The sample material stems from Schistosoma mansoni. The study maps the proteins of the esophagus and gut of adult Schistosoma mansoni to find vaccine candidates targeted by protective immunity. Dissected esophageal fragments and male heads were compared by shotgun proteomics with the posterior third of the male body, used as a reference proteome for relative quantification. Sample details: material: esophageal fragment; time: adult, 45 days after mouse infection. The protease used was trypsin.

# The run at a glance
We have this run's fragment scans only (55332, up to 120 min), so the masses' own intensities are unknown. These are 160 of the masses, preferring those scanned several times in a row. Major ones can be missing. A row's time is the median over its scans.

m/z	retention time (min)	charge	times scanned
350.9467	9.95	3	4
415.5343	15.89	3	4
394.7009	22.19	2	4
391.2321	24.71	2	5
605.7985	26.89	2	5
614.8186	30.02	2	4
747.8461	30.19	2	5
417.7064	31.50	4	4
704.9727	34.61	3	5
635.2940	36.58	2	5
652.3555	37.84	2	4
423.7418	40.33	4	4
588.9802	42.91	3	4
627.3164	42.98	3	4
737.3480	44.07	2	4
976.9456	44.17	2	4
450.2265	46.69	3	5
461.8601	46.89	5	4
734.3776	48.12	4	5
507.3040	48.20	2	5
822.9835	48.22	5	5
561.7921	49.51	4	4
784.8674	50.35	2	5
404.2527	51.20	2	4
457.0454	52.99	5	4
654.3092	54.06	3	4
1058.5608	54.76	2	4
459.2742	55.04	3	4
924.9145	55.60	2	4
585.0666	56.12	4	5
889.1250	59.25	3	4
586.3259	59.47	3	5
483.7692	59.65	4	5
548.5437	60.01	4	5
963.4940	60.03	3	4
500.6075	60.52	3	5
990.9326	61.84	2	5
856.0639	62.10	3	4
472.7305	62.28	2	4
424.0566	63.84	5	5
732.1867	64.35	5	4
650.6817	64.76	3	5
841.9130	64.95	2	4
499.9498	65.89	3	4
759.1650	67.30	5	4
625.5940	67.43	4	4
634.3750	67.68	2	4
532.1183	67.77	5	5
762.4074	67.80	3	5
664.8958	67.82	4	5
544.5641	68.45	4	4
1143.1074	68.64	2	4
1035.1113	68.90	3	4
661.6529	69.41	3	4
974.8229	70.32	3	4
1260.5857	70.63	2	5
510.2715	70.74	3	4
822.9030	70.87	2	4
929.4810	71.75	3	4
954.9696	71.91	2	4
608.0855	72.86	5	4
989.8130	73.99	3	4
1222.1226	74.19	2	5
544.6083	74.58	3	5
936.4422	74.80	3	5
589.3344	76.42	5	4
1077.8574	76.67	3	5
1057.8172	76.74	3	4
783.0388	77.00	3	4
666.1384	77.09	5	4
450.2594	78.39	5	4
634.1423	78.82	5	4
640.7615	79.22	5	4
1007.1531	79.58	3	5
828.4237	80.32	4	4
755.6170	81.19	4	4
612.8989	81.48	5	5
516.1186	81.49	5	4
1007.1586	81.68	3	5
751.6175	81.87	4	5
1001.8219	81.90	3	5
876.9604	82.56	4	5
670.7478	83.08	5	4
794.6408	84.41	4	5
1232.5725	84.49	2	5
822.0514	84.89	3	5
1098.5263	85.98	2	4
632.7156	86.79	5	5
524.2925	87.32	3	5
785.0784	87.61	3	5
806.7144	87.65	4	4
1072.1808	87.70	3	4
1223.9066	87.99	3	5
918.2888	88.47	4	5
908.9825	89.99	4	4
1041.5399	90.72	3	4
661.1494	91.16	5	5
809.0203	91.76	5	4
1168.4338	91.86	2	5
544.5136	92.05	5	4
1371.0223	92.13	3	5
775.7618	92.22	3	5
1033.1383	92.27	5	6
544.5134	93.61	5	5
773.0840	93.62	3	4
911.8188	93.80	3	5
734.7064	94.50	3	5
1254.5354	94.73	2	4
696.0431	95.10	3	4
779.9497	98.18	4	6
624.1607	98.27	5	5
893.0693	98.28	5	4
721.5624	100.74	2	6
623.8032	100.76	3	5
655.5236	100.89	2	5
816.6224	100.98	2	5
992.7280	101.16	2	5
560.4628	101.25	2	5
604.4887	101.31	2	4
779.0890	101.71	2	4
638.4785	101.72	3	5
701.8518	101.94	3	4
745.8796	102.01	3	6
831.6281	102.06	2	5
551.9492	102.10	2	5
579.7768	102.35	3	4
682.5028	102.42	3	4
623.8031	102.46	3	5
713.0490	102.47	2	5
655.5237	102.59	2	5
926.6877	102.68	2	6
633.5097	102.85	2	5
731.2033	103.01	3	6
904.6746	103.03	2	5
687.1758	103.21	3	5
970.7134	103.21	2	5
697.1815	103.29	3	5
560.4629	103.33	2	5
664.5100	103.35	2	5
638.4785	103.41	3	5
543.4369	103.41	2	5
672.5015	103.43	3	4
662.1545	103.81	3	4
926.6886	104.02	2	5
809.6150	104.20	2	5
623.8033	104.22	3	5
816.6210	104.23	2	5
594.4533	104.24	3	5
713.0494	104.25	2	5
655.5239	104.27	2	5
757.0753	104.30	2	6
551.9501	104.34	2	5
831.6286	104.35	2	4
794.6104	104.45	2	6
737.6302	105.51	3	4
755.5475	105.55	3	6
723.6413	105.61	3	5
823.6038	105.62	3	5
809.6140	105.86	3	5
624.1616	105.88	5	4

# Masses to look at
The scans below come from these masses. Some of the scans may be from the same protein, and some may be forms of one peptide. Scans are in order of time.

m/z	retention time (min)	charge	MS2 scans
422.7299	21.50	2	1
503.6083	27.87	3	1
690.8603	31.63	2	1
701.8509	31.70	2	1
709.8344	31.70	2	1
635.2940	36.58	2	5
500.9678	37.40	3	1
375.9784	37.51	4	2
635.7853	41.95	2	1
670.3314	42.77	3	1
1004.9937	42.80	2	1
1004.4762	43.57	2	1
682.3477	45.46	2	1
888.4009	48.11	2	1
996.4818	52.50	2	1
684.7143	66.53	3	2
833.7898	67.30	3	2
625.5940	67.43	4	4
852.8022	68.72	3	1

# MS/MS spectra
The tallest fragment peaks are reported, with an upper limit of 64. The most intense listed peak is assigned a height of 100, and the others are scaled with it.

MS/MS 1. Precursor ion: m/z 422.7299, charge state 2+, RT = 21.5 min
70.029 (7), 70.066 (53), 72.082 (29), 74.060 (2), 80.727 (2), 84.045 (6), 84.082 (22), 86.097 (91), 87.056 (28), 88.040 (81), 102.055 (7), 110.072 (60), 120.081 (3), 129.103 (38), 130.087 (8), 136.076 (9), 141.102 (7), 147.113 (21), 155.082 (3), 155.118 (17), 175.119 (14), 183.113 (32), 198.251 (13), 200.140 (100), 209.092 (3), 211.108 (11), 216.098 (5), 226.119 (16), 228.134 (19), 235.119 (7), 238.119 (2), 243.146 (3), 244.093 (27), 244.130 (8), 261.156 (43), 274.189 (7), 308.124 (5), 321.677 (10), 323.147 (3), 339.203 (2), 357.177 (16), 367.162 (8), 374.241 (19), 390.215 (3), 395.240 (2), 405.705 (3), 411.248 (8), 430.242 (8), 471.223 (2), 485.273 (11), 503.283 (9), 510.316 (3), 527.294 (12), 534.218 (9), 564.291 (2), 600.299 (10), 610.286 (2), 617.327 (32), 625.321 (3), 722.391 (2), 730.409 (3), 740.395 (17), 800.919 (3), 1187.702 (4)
Best match: NLNEINK
Chance of being right: 0.95
Protein: Fructose-bisphosphate aldolase (P53442)
Peak assignments:
* 84.045 = imm(E-H2O)
* 84.082 = imm(K-NH3)
* 86.097 = imm(L/I)
* 87.056 = a1+
* 102.055 = imm(E)
* 129.103 = y1-H2O+
* 130.087 = y1-NH3+
* 147.113 = y1+
* 200.140 = a2+
* 211.108 = b2-NH3+
* 216.098 = int NE-CO
* 228.134 = b2+
* 243.146 = y2-H2O+
* 244.093 = int NE
* 244.130 = y2-NH3+
* 261.156 = y2+
* 357.177 = int LNE
* 374.241 = y3+
* 471.223 = b4+
* 485.273 = y4-H2O+
* 503.283 = y4+
* 600.299 = y5-NH3+
* 617.327 = y5+
* 730.409 = y6+

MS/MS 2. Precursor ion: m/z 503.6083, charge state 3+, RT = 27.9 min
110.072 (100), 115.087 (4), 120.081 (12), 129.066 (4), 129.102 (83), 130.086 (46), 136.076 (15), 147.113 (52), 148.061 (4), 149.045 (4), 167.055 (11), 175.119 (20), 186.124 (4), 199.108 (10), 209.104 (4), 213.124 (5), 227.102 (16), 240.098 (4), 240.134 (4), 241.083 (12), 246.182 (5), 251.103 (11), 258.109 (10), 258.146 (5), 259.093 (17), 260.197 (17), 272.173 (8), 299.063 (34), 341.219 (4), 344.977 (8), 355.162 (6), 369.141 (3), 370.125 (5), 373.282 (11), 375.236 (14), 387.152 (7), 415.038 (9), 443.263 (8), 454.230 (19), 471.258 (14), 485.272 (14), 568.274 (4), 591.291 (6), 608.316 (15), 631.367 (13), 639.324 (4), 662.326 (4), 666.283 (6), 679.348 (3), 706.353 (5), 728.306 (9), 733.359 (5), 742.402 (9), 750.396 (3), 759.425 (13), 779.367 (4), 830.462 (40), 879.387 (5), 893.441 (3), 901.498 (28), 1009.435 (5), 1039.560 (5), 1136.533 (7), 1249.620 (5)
Best match: KENVHAAQEELLK
Chance of being right: 0.99
Protein: Fructose-bisphosphate aldolase (P53442)
Peak assignments:
* 110.072 = imm(H)
* 129.102 = y1-H2O+
* 130.086 = y1-NH3+
* 147.113 = y1+
* 209.104 = int HA
* 240.098 = int QE-H2O
* 240.134 = b2-H2O+
* 241.083 = int EE-H2O
* 258.109 = int QE
* 258.146 = b2+
* 259.093 = int EE
* 260.197 = y2+
* 355.162 = b3-NH3+
* 369.141 = int QEE-H2O
* 373.282 = y3+
* 387.152 = int QEE
* 443.263 = a4+
* 454.230 = b4-NH3+
* 471.258 = b4+
* 591.291 = b5-NH3+
* 608.316 = b5+
* 631.367 = y5+
* 662.326 = b6-NH3+
* 679.348 = b6+
* 733.359 = b7-NH3+
* 742.402 = y6-NH3+
* 750.396 = b7+
* 759.425 = y6+
* 830.462 = y7+
* 901.498 = y8+
* 1136.533 = b10+
* 1249.620 = b11+

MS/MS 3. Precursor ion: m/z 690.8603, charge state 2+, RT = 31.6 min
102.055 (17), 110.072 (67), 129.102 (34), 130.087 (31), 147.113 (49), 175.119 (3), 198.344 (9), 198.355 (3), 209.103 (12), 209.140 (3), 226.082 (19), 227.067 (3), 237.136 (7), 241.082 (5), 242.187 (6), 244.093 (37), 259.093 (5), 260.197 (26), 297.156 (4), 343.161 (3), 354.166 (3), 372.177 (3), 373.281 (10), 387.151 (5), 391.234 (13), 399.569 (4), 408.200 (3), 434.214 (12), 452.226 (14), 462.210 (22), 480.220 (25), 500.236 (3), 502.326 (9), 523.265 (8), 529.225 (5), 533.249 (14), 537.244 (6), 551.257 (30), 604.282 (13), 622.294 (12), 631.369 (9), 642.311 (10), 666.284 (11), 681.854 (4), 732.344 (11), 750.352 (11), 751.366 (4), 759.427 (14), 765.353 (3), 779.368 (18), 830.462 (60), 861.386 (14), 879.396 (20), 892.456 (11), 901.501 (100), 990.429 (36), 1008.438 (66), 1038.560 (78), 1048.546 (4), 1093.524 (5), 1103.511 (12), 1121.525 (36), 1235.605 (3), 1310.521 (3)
Against scan 2, this peptide measures about 128.10 Da lighter. Recurring here: scan 2's y1+, y2+, y3+, y5+, y6+, y7+ and y8+. Moved by the same mass: scan 2's b4+ to 343.161 (b3+ here), b5+ to 480.220 (b4+ here), b6+ to 551.257 (b5+ here), b7+ to 622.294 (b6+ here), b10+ to 1008.438 (b9+ here).
Best match: ENVHAAQEELLK
Chance of being right: 0.99
Protein: Fructose-bisphosphate aldolase (P53442)
Peak assignments:
* 102.055 = a1+
* 110.072 = imm(H)
* 129.102 = y1-H2O+
* 130.087 = y1-NH3+
* 147.113 = y1+
* 209.103 = int HA
* 209.140 = int VH-CO
* 226.082 = b2-H2O+
* 227.067 = b2-NH3+
* 237.136 = int VH
* 241.082 = int EE-H2O
* 242.187 = y2-H2O+
* 244.093 = b2+
* 259.093 = int EE
* 260.197 = y2+
* 343.161 = b3+
* 354.166 = int EEL-H2O
* 372.177 = int EEL
* 373.281 = y3+
* 387.151 = int QEE
* 408.200 = int HAAQ
* 452.226 = a4+
* 462.210 = b4-H2O+
* 480.220 = b4+
* 500.236 = int QEEL
* 502.326 = y4+
* 523.265 = a5+
* 533.249 = b5-H2O+
* 551.257 = b5+
* 604.282 = b6-H2O+
* 622.294 = b6+
* 631.369 = y5+
* 681.854 = parent-H2O++
* 732.344 = b7-H2O+
* 750.352 = b7+
* 759.427 = y6+
* 830.462 = y7+
* 861.386 = b8-H2O+
* 879.396 = b8+
* 901.501 = y8+
* 990.429 = b9-H2O+
* 1008.438 = b9+
* 1038.560 = y9+
* 1093.524 = a10+
* 1103.511 = b10-H2O+
* 1121.525 = b10+

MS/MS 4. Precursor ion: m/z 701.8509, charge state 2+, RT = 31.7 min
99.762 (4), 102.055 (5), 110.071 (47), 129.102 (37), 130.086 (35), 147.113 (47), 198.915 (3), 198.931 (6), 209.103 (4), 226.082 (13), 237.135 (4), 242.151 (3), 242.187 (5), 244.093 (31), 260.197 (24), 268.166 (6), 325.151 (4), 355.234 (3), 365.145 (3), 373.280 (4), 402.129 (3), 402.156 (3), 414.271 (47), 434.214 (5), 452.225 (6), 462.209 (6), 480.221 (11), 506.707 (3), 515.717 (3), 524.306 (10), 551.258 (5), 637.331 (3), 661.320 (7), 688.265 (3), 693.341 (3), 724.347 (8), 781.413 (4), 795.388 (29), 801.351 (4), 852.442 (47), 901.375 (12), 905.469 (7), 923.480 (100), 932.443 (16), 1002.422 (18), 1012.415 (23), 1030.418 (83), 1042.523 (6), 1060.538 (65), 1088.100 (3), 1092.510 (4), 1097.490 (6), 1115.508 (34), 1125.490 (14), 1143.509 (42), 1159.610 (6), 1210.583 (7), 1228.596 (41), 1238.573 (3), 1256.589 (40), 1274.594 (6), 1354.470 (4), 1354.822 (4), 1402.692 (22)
Compared with scan 3, the neutral mass is about 21.98 Da heavier. Recurring here: scan 3's b2+, b4+, b5+, y1+, y2+ and y3+. Moved by the same mass: scan 3's b8+ to 901.375, b9+ to 1030.418, b10+ to 1143.509, y6+ to 781.413, y7+ to 852.442.
Best match: ENVHAAQEELLK and a sodium ion in place of a proton (+21.982 Da), position not fixed by the fragments
Chance of being right: 0.90
Protein: Fructose-bisphosphate aldolase (P53442)
Peak assignments:
* 102.055 = a1+
* 110.071 = imm(H)
* 129.102 = y1-H2O+
* 130.086 = y1-NH3+
* 147.113 = y1+
* 209.103 = int HA
* 226.082 = b2-H2O+
* 237.135 = int VH
* 242.187 = y2-H2O+
* 244.093 = b2+
* 260.197 = y2+
* 325.151 = b3-H2O+
* 373.280 = y3+
* 452.225 = a4+
* 462.209 = b4-H2O+
* 480.221 = b4+
* 506.707 = b9-H2O++
* 515.717 = b9++
* 551.258 = b5+
* 637.331 = y11++
* 693.341 = parent-NH3++
* 781.413 = y6+
* 852.442 = y7+
* 901.375 = b8+
* 905.469 = y8-H2O+
* 923.480 = y8+
* 1002.422 = a9+
* 1012.415 = b9-H2O+
* 1030.418 = b9+
* 1042.523 = y9-H2O+
* 1060.538 = y9+
* 1115.508 = a10+
* 1125.490 = b10-H2O+
* 1143.509 = b10+
* 1159.610 = y10+
* 1228.596 = a11+
* 1238.573 = b11-H2O+
* 1256.589 = b11+
* 1402.692 = parent+

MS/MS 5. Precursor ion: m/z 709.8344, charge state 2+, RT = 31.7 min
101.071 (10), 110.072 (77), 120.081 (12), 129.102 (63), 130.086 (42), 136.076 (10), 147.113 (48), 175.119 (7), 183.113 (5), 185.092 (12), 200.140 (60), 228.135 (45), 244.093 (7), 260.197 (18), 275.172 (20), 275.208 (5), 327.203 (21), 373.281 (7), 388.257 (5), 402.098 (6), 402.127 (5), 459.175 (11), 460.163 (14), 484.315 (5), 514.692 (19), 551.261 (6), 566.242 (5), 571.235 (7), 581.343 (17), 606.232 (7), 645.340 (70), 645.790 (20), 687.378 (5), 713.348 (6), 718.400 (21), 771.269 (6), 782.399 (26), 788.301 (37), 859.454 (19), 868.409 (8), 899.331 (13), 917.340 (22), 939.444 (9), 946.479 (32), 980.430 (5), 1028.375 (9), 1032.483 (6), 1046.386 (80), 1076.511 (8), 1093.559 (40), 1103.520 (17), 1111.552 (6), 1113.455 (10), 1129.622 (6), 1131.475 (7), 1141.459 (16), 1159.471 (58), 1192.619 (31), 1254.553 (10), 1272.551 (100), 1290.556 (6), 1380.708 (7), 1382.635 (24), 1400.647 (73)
Against scan 3, the neutral mass is about 37.95 Da heavier. Recurring here: that scan's b2+, b5+, y1+, y2+ and y3+. Moved by the same mass: scan 3's b8+ to 917.340, b9+ to 1046.386, b10+ to 1159.471, y7+ to 868.409, y8+ to 939.444.
Best match: ENVHAAQEELLK with a calcium ion in place of two protons (+37.947 Da); the site is not settled
Chance of being right: 0.90
Protein: Fructose-bisphosphate aldolase (P53442)
Peak assignments:
* 101.071 = imm(Q)
* 110.072 = imm(H)
* 129.102 = y1-H2O+
* 130.086 = y1-NH3+
* 147.113 = y1+
* 244.093 = b2+
* 260.197 = y2+
* 373.281 = y3+
* 459.175 = b8++
* 484.315 = y4-H2O+
* 514.692 = b9-H2O++
* 551.261 = b5+
* 571.235 = b10-H2O++
* 868.409 = y7+
* 899.331 = b8-H2O+
* 917.340 = b8+
* 939.444 = y8+
* 1028.375 = b9-H2O+
* 1046.386 = b9+
* 1076.511 = y9+
* 1131.475 = a10+
* 1141.459 = b10-H2O+
* 1159.471 = b10+
* 1254.553 = b11-H2O+
* 1272.551 = b11+

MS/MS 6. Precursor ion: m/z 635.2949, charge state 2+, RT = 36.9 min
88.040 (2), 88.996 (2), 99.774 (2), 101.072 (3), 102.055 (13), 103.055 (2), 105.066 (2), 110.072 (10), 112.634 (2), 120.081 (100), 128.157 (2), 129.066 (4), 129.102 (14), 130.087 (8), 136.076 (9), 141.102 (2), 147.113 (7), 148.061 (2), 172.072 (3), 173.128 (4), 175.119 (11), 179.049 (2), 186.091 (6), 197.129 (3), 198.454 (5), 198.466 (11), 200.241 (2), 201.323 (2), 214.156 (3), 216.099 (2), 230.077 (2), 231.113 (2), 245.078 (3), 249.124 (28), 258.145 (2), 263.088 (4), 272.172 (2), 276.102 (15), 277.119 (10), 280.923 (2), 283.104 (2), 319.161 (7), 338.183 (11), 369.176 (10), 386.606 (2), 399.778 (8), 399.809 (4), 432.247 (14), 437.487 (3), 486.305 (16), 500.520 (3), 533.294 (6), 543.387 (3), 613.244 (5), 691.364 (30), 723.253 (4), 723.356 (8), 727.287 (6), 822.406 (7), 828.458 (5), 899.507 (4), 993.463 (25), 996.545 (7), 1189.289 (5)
Best match: FEGNMGTTLGDK
Chance of being right: 0.99
Protein: Fructose-bisphosphate aldolase (P53442)
Peak assignments:
* 88.040 = imm(D)
* 102.055 = imm(E)
* 120.081 = imm(F)
* 129.102 = y1-H2O+
* 130.087 = y1-NH3+
* 147.113 = y1+
* 172.072 = int GN
* 249.124 = a2+
* 277.119 = b2+
* 319.161 = y3+
* 432.247 = y4+
* 533.294 = y5+
* 691.364 = y7+
* 822.406 = y8+
* 993.463 = y10+

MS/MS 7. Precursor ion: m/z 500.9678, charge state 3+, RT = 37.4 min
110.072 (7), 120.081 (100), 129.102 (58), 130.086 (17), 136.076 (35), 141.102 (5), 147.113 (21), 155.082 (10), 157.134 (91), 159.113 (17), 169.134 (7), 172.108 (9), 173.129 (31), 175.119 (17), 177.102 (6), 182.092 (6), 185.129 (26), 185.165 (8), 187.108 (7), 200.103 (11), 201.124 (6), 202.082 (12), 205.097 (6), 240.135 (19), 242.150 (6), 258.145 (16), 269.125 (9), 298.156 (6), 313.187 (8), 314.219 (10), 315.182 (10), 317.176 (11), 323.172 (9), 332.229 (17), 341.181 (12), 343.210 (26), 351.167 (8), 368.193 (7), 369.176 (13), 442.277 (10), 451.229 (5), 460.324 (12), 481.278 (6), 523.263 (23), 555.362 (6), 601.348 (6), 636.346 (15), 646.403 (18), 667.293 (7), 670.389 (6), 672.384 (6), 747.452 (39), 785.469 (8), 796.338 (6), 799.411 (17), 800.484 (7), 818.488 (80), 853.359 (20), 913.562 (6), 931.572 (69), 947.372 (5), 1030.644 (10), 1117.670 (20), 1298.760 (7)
Best match: ALQASVLATWKGKK
Chance of being right: 0.99
Protein: Fructose-bisphosphate aldolase (P53442)
Peak assignments:
* 129.102 = y1-H2O+
* 130.086 = y1-NH3+
* 147.113 = y1+
* 157.134 = a2+
* 159.113 = int SV-CO
* 172.108 = int QA-CO
* 185.129 = b2+
* 187.108 = int SV
* 200.103 = int QA
* 240.135 = int ASV-H2O
* 242.150 = int LQ
* 258.145 = int ASV
* 313.187 = b3+
* 314.219 = y3-H2O+
* 315.182 = int WK
* 332.229 = y3+
* 460.324 = y4+
* 646.403 = y5+
* 747.452 = y6+
* 800.484 = y7-H2O+
* 818.488 = y7+
* 913.562 = y8-H2O+
* 931.572 = y8+
* 1030.644 = y9+
* 1117.670 = y10+
* 1298.760 = y12-H2O+

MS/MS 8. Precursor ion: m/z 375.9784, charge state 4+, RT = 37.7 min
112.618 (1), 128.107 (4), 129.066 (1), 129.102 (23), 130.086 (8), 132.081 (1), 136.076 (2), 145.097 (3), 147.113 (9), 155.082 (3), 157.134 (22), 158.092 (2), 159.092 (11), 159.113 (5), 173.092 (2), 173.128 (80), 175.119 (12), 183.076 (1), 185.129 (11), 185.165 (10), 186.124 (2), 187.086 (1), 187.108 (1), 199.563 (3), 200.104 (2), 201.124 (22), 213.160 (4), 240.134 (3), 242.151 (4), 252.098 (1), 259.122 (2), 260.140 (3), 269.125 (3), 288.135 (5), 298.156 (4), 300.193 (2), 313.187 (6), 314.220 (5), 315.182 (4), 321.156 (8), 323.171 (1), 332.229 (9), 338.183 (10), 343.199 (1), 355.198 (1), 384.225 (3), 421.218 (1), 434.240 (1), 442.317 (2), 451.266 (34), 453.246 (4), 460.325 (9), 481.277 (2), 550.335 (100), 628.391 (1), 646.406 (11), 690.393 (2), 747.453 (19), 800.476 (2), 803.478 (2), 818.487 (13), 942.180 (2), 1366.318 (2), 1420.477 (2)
Same neutral mass as scan 7, at another charge and at about the same time. Shared peaks include that scan's b2+, b3+, y1+, y3+, y4+, y5+, y6+ and y7+.
Best match: ALQASVLATWKGKK
Chance of being right: 0.99
Protein: Fructose-bisphosphate aldolase (P53442)
Peak assignments:
* 129.102 = y1-H2O+
* 130.086 = y1-NH3+
* 145.097 = int AT-CO
* 147.113 = y1+
* 155.082 = int AT-H2O
* 157.134 = a2+
* 159.092 = imm(W)
* 159.113 = int SV-CO
* 173.092 = int AT
* 185.129 = b2+
* 185.165 = int VL-CO
* 186.124 = int KG
* 187.108 = int SV
* 200.104 = int QA
* 213.160 = int VL
* 242.151 = int LQ
* 260.140 = int TW-CO
* 288.135 = int TW
* 300.193 = int SVL
* 313.187 = b3+
* 314.220 = y3-H2O+
* 315.182 = int WK
* 332.229 = y3+
* 384.225 = b4+
* 442.317 = y4-H2O+
* 453.246 = b5-H2O+
* 460.325 = y4+
* 550.335 = y10-H2O++
* 646.406 = y5+
* 747.453 = y6+
* 800.476 = y7-H2O+
* 818.487 = y7+

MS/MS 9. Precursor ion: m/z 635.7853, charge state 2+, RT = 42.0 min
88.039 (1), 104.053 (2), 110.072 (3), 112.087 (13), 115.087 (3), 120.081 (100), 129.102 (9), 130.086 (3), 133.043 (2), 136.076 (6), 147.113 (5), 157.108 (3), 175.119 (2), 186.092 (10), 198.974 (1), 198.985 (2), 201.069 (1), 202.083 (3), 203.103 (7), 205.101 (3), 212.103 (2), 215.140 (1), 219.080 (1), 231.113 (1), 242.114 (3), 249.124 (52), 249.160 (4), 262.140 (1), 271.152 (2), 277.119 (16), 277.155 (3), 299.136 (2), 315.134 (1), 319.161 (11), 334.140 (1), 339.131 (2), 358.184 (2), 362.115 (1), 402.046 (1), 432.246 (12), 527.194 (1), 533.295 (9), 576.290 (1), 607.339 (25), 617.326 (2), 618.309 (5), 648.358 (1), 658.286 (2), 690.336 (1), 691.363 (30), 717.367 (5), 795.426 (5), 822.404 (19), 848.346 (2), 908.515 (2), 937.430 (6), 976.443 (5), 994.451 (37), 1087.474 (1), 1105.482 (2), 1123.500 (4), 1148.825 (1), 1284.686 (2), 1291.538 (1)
Against scan 6, this peptide measures about 0.98 Da heavier. Shared peaks include that scan's b2+, y1+, y3+, y4+, y5+, y7+ and y8+. Shifted by that mass: that scan's y10+ to 994.451.
Best match: FEGN[Deamidated]MGTTLGDK
Chance of being right: 0.99
Protein: Fructose-bisphosphate aldolase (P53442)
Peak assignments:
* 88.039 = imm(D)
* 104.053 = imm(M)
* 120.081 = imm(F)
* 129.102 = y1-H2O+
* 130.086 = y1-NH3+
* 147.113 = y1+
* 203.103 = int TT
* 215.140 = int TL
* 249.124 = a2+
* 262.140 = y2+
* 277.119 = b2+
* 319.161 = y3+
* 334.140 = b3+
* 432.246 = y4+
* 533.295 = y5+
* 691.363 = y7+
* 822.404 = y8+
* 937.430 = y9+
* 976.443 = y10-H2O+
* 994.451 = y10+
* 1105.482 = y11-H2O+
* 1123.500 = y11+

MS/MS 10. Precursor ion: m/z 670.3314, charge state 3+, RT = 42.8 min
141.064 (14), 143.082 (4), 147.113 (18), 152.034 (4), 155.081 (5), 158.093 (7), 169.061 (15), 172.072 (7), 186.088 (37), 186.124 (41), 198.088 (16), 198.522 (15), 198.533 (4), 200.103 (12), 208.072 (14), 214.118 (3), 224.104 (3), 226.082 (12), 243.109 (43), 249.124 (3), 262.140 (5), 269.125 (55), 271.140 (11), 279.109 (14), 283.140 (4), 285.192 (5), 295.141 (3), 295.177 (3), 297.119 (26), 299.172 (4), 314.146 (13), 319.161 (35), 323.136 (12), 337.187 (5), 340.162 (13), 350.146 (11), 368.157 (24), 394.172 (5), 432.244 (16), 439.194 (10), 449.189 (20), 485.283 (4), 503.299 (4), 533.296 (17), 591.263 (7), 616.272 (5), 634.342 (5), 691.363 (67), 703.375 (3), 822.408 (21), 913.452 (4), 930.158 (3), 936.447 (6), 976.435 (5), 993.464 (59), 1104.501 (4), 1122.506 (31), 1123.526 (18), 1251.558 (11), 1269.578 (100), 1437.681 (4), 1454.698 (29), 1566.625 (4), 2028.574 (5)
Against scan 6, this peptide measures about 739.40 Da heavier. Recurring here: scan 6's y1+, y3+, y4+, y5+, y7+, y8+ and y10+.
Best match: ANGAAAVGKFEGNMGTTLGDK
Chance of being right: 0.99
Protein: Fructose-bisphosphate aldolase (P53442)
Peak assignments:
* 143.082 = int AA
* 147.113 = y1+
* 158.093 = a2+
* 169.061 = b2-NH3+
* 172.072 = int NG
* 186.088 = b2+
* 186.124 = int GK
* 200.103 = int GAA
* 214.118 = int AAA
* 226.082 = b3-NH3+
* 243.109 = b3+
* 262.140 = y2+
* 271.140 = int GAAA
* 285.192 = int VGK
* 297.119 = b4-NH3+
* 299.172 = int AAVG
* 314.146 = b4+
* 319.161 = y3+
* 368.157 = b5-NH3+
* 432.244 = y4+
* 439.194 = b6-NH3+
* 533.296 = y5+
* 634.342 = y6+
* 691.363 = y7+
* 822.408 = y8+
* 936.447 = y9+
* 976.435 = y10-NH3+
* 993.464 = y10+
* 1104.501 = y11-H2O+
* 1122.506 = y11+
* 1251.558 = y12-H2O+
* 1269.578 = y12+
* 1437.681 = y14-NH3+
* 1454.698 = y14+

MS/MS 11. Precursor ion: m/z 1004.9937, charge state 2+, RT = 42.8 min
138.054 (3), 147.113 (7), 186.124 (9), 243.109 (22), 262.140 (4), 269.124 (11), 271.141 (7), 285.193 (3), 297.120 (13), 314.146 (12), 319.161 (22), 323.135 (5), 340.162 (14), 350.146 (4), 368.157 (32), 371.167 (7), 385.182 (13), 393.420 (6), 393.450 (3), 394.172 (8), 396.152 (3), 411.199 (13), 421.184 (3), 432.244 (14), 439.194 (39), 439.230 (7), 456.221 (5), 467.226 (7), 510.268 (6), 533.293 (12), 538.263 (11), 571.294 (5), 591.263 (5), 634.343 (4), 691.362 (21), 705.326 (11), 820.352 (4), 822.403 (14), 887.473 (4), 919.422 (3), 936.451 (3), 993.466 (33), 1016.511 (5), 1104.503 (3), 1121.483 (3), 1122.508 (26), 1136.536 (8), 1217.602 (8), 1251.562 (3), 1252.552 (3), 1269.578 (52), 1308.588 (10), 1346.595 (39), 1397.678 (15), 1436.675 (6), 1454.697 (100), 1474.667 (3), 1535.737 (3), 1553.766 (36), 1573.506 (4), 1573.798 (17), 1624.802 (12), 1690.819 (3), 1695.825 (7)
The same neutral mass as scan 10, in a different charge state and at about the same time. Recurring here: that scan's y6+, y7+, y8+, y9+, y10+, y11+, y12+ and y14+.
Best match: ANGAAAVGKFEGNMGTTLGDK
Chance of being right: 0.98
Protein: Fructose-bisphosphate aldolase (P53442)
Peak assignments:
* 147.113 = y1+
* 186.124 = int GK
* 243.109 = b3+
* 262.140 = y2+
* 271.141 = int GAAA
* 285.193 = int VGK
* 297.120 = b4-NH3+
* 314.146 = b4+
* 319.161 = y3+
* 368.157 = b5-NH3+
* 385.182 = b5+
* 432.244 = y4+
* 439.194 = b6-NH3+
* 456.221 = b6+
* 533.293 = y5+
* 538.263 = b7-NH3+
* 634.343 = y6+
* 691.362 = y7+
* 822.403 = y8+
* 887.473 = b10+
* 919.422 = y9-NH3+
* 936.451 = y9+
* 993.466 = y10+
* 1016.511 = b11+
* 1104.503 = y11-H2O+
* 1122.508 = y11+
* 1251.562 = y12-H2O+
* 1252.552 = y12-NH3+
* 1269.578 = y12+
* 1397.678 = y13+
* 1436.675 = y14-H2O+
* 1454.697 = y14+
* 1535.737 = y15-H2O+
* 1553.766 = y15+
* 1624.802 = y16+
* 1690.819 = b18+
* 1695.825 = y17+
Likely also present: DTNSTTVNLSGDFTSKPQSDVDSSGGNQR [z=3] - y7+ 705.326, y8+ 820.352, y11+ 1121.483, y13+ 1346.595

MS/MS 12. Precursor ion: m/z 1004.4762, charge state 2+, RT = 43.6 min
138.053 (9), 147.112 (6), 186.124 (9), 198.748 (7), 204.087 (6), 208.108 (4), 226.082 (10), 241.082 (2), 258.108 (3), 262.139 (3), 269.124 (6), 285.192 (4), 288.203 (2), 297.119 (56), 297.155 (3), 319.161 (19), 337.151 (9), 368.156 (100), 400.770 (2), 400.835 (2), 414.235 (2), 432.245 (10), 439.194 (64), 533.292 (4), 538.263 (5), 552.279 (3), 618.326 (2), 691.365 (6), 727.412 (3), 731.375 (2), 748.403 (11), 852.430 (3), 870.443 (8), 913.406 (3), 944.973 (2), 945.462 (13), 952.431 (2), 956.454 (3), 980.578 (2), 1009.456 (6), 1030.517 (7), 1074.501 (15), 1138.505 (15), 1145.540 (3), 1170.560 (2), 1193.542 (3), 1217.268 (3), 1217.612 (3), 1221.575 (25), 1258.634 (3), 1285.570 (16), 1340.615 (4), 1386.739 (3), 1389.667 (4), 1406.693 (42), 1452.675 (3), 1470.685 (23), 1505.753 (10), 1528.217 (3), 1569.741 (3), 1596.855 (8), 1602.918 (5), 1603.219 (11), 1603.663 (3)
Compared with scan 10, the neutral mass is about 1.03 Da lighter. Shared peaks include scan 10's y1+, y2+, y3+, y4+, y5+ and y7+.
Best match: AN[Ammonia-loss]GAAAVGKFEGNM[Oxidation]GTTLGDK
Chance of being right: 0.70
Could also be: something unlisted (0.30)
Protein: Fructose-bisphosphate aldolase (P53442), if the peptide is right
Peak assignments:
* 147.112 = y1+
* 186.124 = int GK
* 226.082 = b3+
* 262.139 = y2+
* 269.124 = a4+
* 285.192 = int VGK
* 297.119 = b4+
* 319.161 = y3+
* 368.156 = b5+
* 414.235 = y4-H2O+
* 432.245 = y4+
* 439.194 = b6+
* 533.292 = y5+
* 538.263 = b7+
* 691.365 = y7+
* 852.430 = b10-H2O+
* 870.443 = b10+
* 945.462 = y10-CH4SO+
* 952.431 = y9+
* 1009.456 = y10+
* 1074.501 = y11-CH4SO+
* 1138.505 = y11+
* 1170.560 = b13+
* 1221.575 = y12-CH4SO+
* 1285.570 = y12+
* 1406.693 = y14-CH4SO+
* 1452.675 = y14-H2O+
* 1470.685 = y14+
* 1505.753 = y15-CH4SO+
* 1569.741 = y15+

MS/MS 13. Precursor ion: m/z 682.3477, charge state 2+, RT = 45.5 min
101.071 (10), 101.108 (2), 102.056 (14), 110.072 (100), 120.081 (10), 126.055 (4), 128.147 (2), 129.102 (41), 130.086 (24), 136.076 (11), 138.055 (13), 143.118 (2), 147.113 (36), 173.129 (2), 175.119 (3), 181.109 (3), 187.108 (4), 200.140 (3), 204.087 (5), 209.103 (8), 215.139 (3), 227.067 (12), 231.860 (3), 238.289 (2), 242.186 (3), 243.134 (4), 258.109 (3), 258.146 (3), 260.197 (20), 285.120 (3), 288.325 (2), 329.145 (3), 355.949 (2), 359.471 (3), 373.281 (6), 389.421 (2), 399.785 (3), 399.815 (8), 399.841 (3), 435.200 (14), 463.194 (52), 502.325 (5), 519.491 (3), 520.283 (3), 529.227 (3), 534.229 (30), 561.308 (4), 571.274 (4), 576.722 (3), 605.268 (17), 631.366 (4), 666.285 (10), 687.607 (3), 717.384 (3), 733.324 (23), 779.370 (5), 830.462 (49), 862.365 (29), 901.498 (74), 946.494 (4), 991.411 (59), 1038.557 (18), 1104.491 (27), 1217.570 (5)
Against scan 3, this peptide measures about 17.03 Da lighter. Shared peaks include that scan's y1+, y2+, y3+, y4+, y5+, y7+, y8+ and y9+. Moved by the same mass: scan 3's b2+ to 227.067, b4+ to 463.194, b5+ to 534.229, b6+ to 605.268, b7+ to 733.324.
Best match: EN[Ammonia-loss]VHAAQEELLK
Chance of being right: 0.70
Could also be: something unlisted (0.30)
Protein: Fructose-bisphosphate aldolase (P53442), if the peptide is right
Peak assignments:
* 101.071 = imm(Q)
* 101.108 = imm(K)
* 102.056 = a1+
* 110.072 = imm(H)
* 129.102 = y1-H2O+
* 130.086 = y1-NH3+
* 147.113 = y1+
* 181.109 = int HA-CO
* 209.103 = int HA
* 215.139 = int EL-CO
* 227.067 = b2+
* 242.186 = y2-H2O+
* 243.134 = int EL
* 258.109 = int QE
* 260.197 = y2+
* 329.145 = int AQE
* 373.281 = y3+
* 435.200 = a4+
* 463.194 = b4+
* 502.325 = y4+
* 534.229 = b5+
* 605.268 = b6+
* 631.366 = y5+
* 733.324 = b7+
* 830.462 = y7+
* 862.365 = b8+
* 901.498 = y8+
* 991.411 = b9+
* 1038.557 = y9+
* 1104.491 = b10+
* 1217.570 = b11+

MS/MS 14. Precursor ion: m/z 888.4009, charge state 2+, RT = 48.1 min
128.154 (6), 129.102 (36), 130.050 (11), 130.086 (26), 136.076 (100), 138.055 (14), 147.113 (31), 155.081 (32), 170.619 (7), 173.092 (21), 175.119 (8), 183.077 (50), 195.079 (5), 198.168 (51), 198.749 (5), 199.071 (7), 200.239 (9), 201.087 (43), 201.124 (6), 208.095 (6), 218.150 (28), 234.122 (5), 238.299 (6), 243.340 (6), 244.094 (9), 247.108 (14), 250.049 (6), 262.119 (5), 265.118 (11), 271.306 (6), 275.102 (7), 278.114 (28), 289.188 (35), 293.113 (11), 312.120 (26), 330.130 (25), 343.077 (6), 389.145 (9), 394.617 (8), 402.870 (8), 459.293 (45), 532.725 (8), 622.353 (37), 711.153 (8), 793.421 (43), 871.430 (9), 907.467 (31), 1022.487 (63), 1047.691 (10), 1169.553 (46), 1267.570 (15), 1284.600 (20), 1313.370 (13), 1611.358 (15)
Best match: EAEYNFDNGNYGLAAK
Chance of being right: 0.99
Protein: Vacuolar protein sorting-associated protein 18 homolog (A0A3Q0KNL0)
Peak assignments:
* 129.102 = y1-H2O+
* 130.086 = y1-NH3+
* 136.076 = imm(Y)
* 147.113 = y1+
* 173.092 = a2+
* 183.077 = b2-H2O+
* 201.087 = b2+
* 201.124 = y2-NH3+
* 218.150 = y2+
* 234.122 = int NF-CO
* 262.119 = int NF
* 265.118 = int EY-CO
* 275.102 = int EY-H2O
* 278.114 = int YN
* 289.188 = y3+
* 293.113 = int EY
* 312.120 = b3-H2O+
* 330.130 = b3+
* 459.293 = y5+
* 622.353 = y6+
* 793.421 = y8+
* 907.467 = y9+
* 1022.487 = y10+
* 1169.553 = y11+

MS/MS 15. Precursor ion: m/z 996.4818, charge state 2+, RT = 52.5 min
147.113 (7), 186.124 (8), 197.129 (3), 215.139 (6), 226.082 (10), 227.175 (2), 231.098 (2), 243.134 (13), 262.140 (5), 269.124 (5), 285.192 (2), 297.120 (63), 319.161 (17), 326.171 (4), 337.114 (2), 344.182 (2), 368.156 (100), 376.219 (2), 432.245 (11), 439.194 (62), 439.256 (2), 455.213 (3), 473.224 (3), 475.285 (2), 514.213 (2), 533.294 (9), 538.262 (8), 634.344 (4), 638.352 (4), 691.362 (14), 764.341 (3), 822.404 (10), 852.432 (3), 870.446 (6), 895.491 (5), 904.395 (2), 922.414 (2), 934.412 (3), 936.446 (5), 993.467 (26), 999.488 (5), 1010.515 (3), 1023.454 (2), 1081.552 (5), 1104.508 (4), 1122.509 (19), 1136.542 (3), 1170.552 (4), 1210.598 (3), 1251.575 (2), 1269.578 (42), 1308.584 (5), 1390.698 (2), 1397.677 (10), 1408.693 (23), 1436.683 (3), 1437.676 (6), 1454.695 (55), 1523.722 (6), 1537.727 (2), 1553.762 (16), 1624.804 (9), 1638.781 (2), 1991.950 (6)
Against scan 10, the neutral mass is about 17.02 Da lighter. Recurring here: scan 10's y6+, y7+, y8+, y9+, y10+, y11+, y12+ and y14+. Moved by the same mass: scan 10's b3+ to 226.082, b4+ to 297.120.
Best match: AN[Ammonia-loss]GAAAVGKFEGNMGTTLGDK
Chance of being right: 0.70
Could also be: something unlisted (0.30)
Protein: Fructose-bisphosphate aldolase (P53442), if the peptide is right
Peak assignments:
* 147.113 = y1+
* 186.124 = int GK
* 197.129 = int TL-H2O
* 215.139 = int TL
* 226.082 = b3+
* 262.140 = y2+
* 269.124 = a4+
* 285.192 = int VGK
* 297.120 = b4+
* 319.161 = y3+
* 368.156 = b5+
* 432.245 = y4+
* 439.194 = b6+
* 533.294 = y5+
* 538.262 = b7+
* 634.344 = y6+
* 691.362 = y7+
* 822.404 = y8+
* 852.432 = b10-H2O+
* 870.446 = b10+
* 936.446 = y9+
* 993.467 = y10+
* 999.488 = b11+
* 1104.508 = y11-H2O+
* 1122.509 = y11+
* 1170.552 = b13+
* 1251.575 = y12-H2O+
* 1269.578 = y12+
* 1397.677 = y13+
* 1436.683 = y14-H2O+
* 1437.676 = y14-NH3+
* 1454.695 = y14+
* 1553.762 = y15+
* 1624.804 = y16+
* 1991.950 = parent+

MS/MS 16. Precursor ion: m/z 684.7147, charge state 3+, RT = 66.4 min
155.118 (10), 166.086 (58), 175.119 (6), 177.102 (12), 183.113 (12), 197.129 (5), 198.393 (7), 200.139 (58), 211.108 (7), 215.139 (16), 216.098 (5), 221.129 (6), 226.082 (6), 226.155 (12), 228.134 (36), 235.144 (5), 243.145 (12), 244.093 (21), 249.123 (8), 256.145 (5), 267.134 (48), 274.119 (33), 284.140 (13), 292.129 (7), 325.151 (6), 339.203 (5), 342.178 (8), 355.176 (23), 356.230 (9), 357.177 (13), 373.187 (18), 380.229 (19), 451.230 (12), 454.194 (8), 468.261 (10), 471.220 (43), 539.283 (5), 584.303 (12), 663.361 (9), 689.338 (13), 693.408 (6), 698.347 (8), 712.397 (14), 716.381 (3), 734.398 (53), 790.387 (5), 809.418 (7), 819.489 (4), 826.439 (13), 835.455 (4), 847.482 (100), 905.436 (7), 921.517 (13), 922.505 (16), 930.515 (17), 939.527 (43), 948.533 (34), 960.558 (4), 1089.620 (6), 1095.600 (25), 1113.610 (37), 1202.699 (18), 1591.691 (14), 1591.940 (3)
Best match: NLNEINKIPGPKPWALTF
Chance of being right: 0.99
Protein: Fructose-bisphosphate aldolase (P53442)
Peak assignments:
* 166.086 = y1+
* 197.129 = int LT-H2O
* 200.139 = a2+
* 211.108 = b2-NH3+
* 215.139 = int LT
* 216.098 = int NE-CO
* 226.082 = int NE-H2O
* 226.155 = int PK
* 228.134 = b2+
* 243.145 = int NK
* 244.093 = int NE
* 249.123 = y2-H2O+
* 256.145 = int PW-CO
* 267.134 = y2+
* 284.140 = int PW
* 325.151 = b3-NH3+
* 342.178 = b3+
* 355.176 = int PWA
* 356.230 = int INK
* 357.177 = int LNE
* 380.229 = int PGPK
* 454.194 = b4-NH3+
* 468.261 = int PWAL
* 471.220 = b4+
* 584.303 = b5+
* 663.361 = int PGPKPW
* 693.408 = int PKPWAL
* 698.347 = b6+
* 716.381 = y6-H2O+
* 809.418 = b7-NH3+
* 826.439 = b7+
* 921.517 = b8-H2O+
* 922.505 = b8-NH3+
* 939.527 = b8+
* 1095.600 = y10-H2O+
* 1113.610 = y10+

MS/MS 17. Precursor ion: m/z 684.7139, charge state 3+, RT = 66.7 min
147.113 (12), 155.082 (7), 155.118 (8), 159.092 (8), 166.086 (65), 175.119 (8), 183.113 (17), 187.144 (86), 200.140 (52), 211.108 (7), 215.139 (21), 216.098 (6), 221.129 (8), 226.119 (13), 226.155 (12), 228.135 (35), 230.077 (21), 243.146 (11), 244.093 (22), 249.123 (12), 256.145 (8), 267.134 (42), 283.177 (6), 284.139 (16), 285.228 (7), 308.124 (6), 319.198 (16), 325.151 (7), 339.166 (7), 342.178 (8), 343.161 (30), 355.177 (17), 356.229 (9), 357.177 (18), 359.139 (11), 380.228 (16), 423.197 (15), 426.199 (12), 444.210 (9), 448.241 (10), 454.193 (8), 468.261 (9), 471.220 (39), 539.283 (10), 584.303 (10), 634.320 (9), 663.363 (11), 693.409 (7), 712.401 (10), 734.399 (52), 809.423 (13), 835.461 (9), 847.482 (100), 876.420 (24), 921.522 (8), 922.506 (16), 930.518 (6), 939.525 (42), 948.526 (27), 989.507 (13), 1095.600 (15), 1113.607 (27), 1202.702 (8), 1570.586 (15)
The same precursor as scan 16 and at about the same time. The peaks in common include that scan's b2+, b3+, b4+, b5+, b8+, y1+, y2+ and y10+.
Best match: NLNEINKIPGPKPWALTF
Chance of being right: 0.90
Protein: Fructose-bisphosphate aldolase (P53442)
Peak assignments:
* 155.082 = int PG
* 159.092 = imm(W)
* 166.086 = y1+
* 187.144 = int LT-CO
* 200.140 = a2+
* 211.108 = b2-NH3+
* 215.139 = int LT
* 216.098 = int NE-CO
* 226.155 = int PK
* 228.135 = b2+
* 243.146 = int NK
* 244.093 = int NE
* 249.123 = y2-H2O+
* 256.145 = int PW-CO
* 267.134 = y2+
* 283.177 = int GPK
* 284.139 = int PW
* 325.151 = b3-NH3+
* 339.166 = int LNE-H2O
* 342.178 = b3+
* 355.177 = int PWA
* 356.229 = int INK
* 357.177 = int LNE
* 380.228 = int PGPK
* 454.193 = b4-NH3+
* 468.261 = int PWAL
* 471.220 = b4+
* 584.303 = b5+
* 663.363 = int PGPKPW
* 693.409 = int PKPWAL
* 809.423 = b7-NH3+
* 921.522 = b8-H2O+
* 922.506 = b8-NH3+
* 939.525 = b8+
* 1095.600 = y10-H2O+
* 1113.607 = y10+

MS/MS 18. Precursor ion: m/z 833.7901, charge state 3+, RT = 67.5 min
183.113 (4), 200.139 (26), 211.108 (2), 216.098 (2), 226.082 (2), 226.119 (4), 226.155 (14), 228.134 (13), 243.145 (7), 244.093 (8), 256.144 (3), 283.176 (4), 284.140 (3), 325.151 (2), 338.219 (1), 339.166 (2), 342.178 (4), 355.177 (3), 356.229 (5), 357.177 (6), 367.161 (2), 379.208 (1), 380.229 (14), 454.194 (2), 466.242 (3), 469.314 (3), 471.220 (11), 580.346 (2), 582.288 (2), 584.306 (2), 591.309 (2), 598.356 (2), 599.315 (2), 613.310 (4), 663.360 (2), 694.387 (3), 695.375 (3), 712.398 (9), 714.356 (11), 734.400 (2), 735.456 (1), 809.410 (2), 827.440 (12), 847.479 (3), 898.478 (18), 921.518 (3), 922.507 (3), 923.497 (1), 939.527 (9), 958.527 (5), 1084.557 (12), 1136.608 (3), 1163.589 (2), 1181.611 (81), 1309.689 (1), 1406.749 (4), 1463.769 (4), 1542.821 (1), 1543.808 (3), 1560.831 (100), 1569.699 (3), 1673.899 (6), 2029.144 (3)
Against scan 16, the neutral mass is about 447.23 Da heavier. Recurring here: that scan's b2+, b3+, b4+, b5+ and b8+. Shifted by that mass: scan 16's y1+ to 613.310 (y5+ here), y2+ to 714.356 (y6+ here), y10+ to 1560.831 (y14+ here).
Best match: NLNEINKIPGPKPWALTFSFGR
Chance of being right: 0.98
Protein: Fructose-bisphosphate aldolase (P53442)
Peak assignments:
* 200.139 = a2+
* 211.108 = b2-NH3+
* 216.098 = int NE-CO
* 226.082 = int NE-H2O
* 226.155 = int PK
* 228.134 = b2+
* 243.145 = int NK
* 244.093 = int NE
* 256.144 = int PW-CO
* 283.176 = int GPK
* 284.140 = int PW
* 325.151 = b3-NH3+
* 339.166 = int LNE-H2O
* 342.178 = b3+
* 355.177 = int PWA
* 356.229 = int INK
* 357.177 = int LNE
* 379.208 = y3+
* 380.229 = int PGPK
* 454.194 = b4-NH3+
* 466.242 = y4+
* 469.314 = int INKI
* 471.220 = b4+
* 584.306 = b5+
* 591.309 = y10++
* 613.310 = y5+
* 663.360 = int PGPKPW
* 695.375 = y12-NH3++
* 714.356 = y6+
* 809.410 = b7-NH3+
* 827.440 = y7+
* 898.478 = y8+
* 921.518 = b8-H2O+
* 922.507 = b8-NH3+
* 939.527 = b8+
* 958.527 = y17++
* 1084.557 = y9+
* 1136.608 = y20++
* 1163.589 = y10-H2O+
* 1181.611 = y10+
* 1406.749 = y12+
* 1463.769 = y13+
* 1542.821 = y14-H2O+
* 1543.808 = y14-NH3+
* 1560.831 = y14+
* 1673.899 = y15+
* 2029.144 = y18+

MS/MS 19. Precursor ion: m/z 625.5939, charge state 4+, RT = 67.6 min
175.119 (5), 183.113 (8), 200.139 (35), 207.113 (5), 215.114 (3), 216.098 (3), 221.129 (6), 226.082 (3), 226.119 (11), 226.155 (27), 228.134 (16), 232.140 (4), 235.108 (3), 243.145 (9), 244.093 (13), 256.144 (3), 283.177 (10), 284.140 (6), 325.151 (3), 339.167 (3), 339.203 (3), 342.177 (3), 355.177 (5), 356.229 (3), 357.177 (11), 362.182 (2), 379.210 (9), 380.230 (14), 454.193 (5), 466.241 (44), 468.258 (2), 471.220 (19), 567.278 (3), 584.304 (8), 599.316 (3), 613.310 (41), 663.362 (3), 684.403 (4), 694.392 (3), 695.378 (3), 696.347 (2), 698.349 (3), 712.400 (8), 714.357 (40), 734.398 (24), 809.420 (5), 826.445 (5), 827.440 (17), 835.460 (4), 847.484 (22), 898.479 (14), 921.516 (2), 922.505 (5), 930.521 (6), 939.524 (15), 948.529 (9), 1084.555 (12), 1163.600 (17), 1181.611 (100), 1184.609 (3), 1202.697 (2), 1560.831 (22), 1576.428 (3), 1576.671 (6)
The same neutral mass as scan 18, at another charge and at about the same time. The peaks in common include that scan's y4+, y5+, y6+, y7+, y8+, y9+, y10+ and y14+.
Best match: NLNEINKIPGPKPWALTFSFGR
Chance of being right: 0.99
Protein: Fructose-bisphosphate aldolase (P53442)
Peak assignments:
* 175.119 = y1+
* 200.139 = a2+
* 207.113 = int FS-CO
* 215.114 = y2-NH3+
* 216.098 = int NE-CO
* 226.082 = int NE-H2O
* 226.155 = int PK
* 228.134 = b2+
* 232.140 = y2+
* 235.108 = int FS
* 243.145 = int NK
* 244.093 = int NE
* 256.144 = int PW-CO
* 283.177 = int GPK
* 284.140 = int PW
* 325.151 = b3-NH3+
* 339.167 = int LNE-H2O
* 342.177 = b3+
* 355.177 = int PWA
* 356.229 = int INK
* 357.177 = int LNE
* 362.182 = y3-NH3+
* 379.210 = y3+
* 380.230 = int PGPK
* 454.193 = b4-NH3+
* 466.241 = y4+
* 468.258 = int PWAL
* 471.220 = b4+
* 567.278 = b5-NH3+
* 584.304 = b5+
* 613.310 = y5+
* 663.362 = int PGPKPW
* 696.347 = y6-H2O+
* 698.349 = b6+
* 714.357 = y6+
* 809.420 = b7-NH3+
* 826.445 = b7+
* 827.440 = y7+
* 898.479 = y8+
* 921.516 = b8-H2O+
* 922.505 = b8-NH3+
* 939.524 = b8+
* 1084.555 = y9+
* 1163.600 = y10-H2O+
* 1181.611 = y10+
* 1560.831 = y14+

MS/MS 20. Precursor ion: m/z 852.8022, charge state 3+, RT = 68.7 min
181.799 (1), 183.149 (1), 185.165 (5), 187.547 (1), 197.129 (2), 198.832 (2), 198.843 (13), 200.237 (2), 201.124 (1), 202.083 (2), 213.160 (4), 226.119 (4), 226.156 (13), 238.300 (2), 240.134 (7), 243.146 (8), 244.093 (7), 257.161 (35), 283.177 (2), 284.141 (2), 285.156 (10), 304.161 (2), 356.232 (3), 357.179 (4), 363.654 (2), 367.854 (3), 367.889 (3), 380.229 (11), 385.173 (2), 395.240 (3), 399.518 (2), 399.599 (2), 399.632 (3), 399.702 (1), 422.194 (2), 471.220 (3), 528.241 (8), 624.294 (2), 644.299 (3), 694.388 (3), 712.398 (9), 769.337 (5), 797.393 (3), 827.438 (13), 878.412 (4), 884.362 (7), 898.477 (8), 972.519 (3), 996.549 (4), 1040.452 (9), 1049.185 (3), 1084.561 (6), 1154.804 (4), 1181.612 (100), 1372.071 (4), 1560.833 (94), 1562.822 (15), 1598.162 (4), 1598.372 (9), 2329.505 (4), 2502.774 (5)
Best match: [Carbamidomethyl]-NLNEINKIPGPKPWALTFSFGR
Chance of being right: 0.35
Could also be: something unlisted (0.65)
Protein: Fructose-bisphosphate aldolase (P53442), if the peptide is right
Peak assignments:
* 226.156 = int PK
* 243.146 = int NK
* 244.093 = int NE
* 257.161 = a2+
* 283.177 = int GPK
* 284.141 = int PW
* 285.156 = b2+
* 356.232 = int INK
* 357.179 = int LNE
* 380.229 = int PGPK
* 471.220 = int NEIN
* 528.241 = b4+
* 624.294 = b5-NH3+
* 827.438 = y7+
* 898.477 = y8+
* 996.549 = b8+
* 1084.561 = y9+
* 1181.612 = y10+
* 1560.833 = y14+

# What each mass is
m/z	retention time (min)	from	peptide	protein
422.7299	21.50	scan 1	NLNEINK	Fructose-bisphosphate aldolase (P53442)
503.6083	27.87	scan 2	KENVHAAQEELLK	Fructose-bisphosphate aldolase (P53442)
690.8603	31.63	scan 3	ENVHAAQEELLK	Fructose-bisphosphate aldolase (P53442)
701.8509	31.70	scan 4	ENVHAAQEELLK plus a sodium ion in place of a proton (+21.982 Da), site not determined	Fructose-bisphosphate aldolase (P53442)
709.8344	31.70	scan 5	ENVHAAQEELLK with a calcium ion in place of two protons (+37.947 Da); the site is not settled	Fructose-bisphosphate aldolase (P53442)
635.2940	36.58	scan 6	FEGNMGTTLGDK	Fructose-bisphosphate aldolase (P53442)
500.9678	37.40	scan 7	ALQASVLATWKGKK	Fructose-bisphosphate aldolase (P53442)
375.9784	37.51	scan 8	ALQASVLATWKGKK	Fructose-bisphosphate aldolase (P53442)
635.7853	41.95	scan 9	FEGN[Deamidated]MGTTLGDK	Fructose-bisphosphate aldolase (P53442)
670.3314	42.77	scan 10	ANGAAAVGKFEGNMGTTLGDK	Fructose-bisphosphate aldolase (P53442)
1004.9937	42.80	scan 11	ANGAAAVGKFEGNMGTTLGDK	Fructose-bisphosphate aldolase (P53442)
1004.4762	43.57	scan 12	AN[Ammonia-loss]GAAAVGKFEGNM[Oxidation]GTTLGDK (uncertain)	Fructose-bisphosphate aldolase (P53442), if the peptide is right
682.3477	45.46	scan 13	EN[Ammonia-loss]VHAAQEELLK (uncertain)	Fructose-bisphosphate aldolase (P53442), if the peptide is right
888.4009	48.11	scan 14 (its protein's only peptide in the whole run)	EAEYNFDNGNYGLAAK	Vacuolar protein sorting-associated protein 18 homolog (A0A3Q0KNL0) (rests on one peptide)
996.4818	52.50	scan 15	AN[Ammonia-loss]GAAAVGKFEGNMGTTLGDK (uncertain)	Fructose-bisphosphate aldolase (P53442), if the peptide is right
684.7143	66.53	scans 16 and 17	NLNEINKIPGPKPWALTF	Fructose-bisphosphate aldolase (P53442)
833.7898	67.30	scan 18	NLNEINKIPGPKPWALTFSFGR	Fructose-bisphosphate aldolase (P53442)
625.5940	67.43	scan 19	NLNEINKIPGPKPWALTFSFGR	Fructose-bisphosphate aldolase (P53442)
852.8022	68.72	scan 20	[Carbamidomethyl]-NLNEINKIPGPKPWALTFSFGR (only a guess)	Fructose-bisphosphate aldolase (P53442), if the peptide is right

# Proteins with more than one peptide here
- Scans 1, 2, 3, 4, 5, 6, 7, 8, 9, 10, 11, 16, 17, 18 and 19: 8 peptides of Fructose-bisphosphate aldolase (P53442). These scans cover residues 283-330 and 334-354 of its 363 residues. Scans 12, 13, 15 and 20 may belong here too.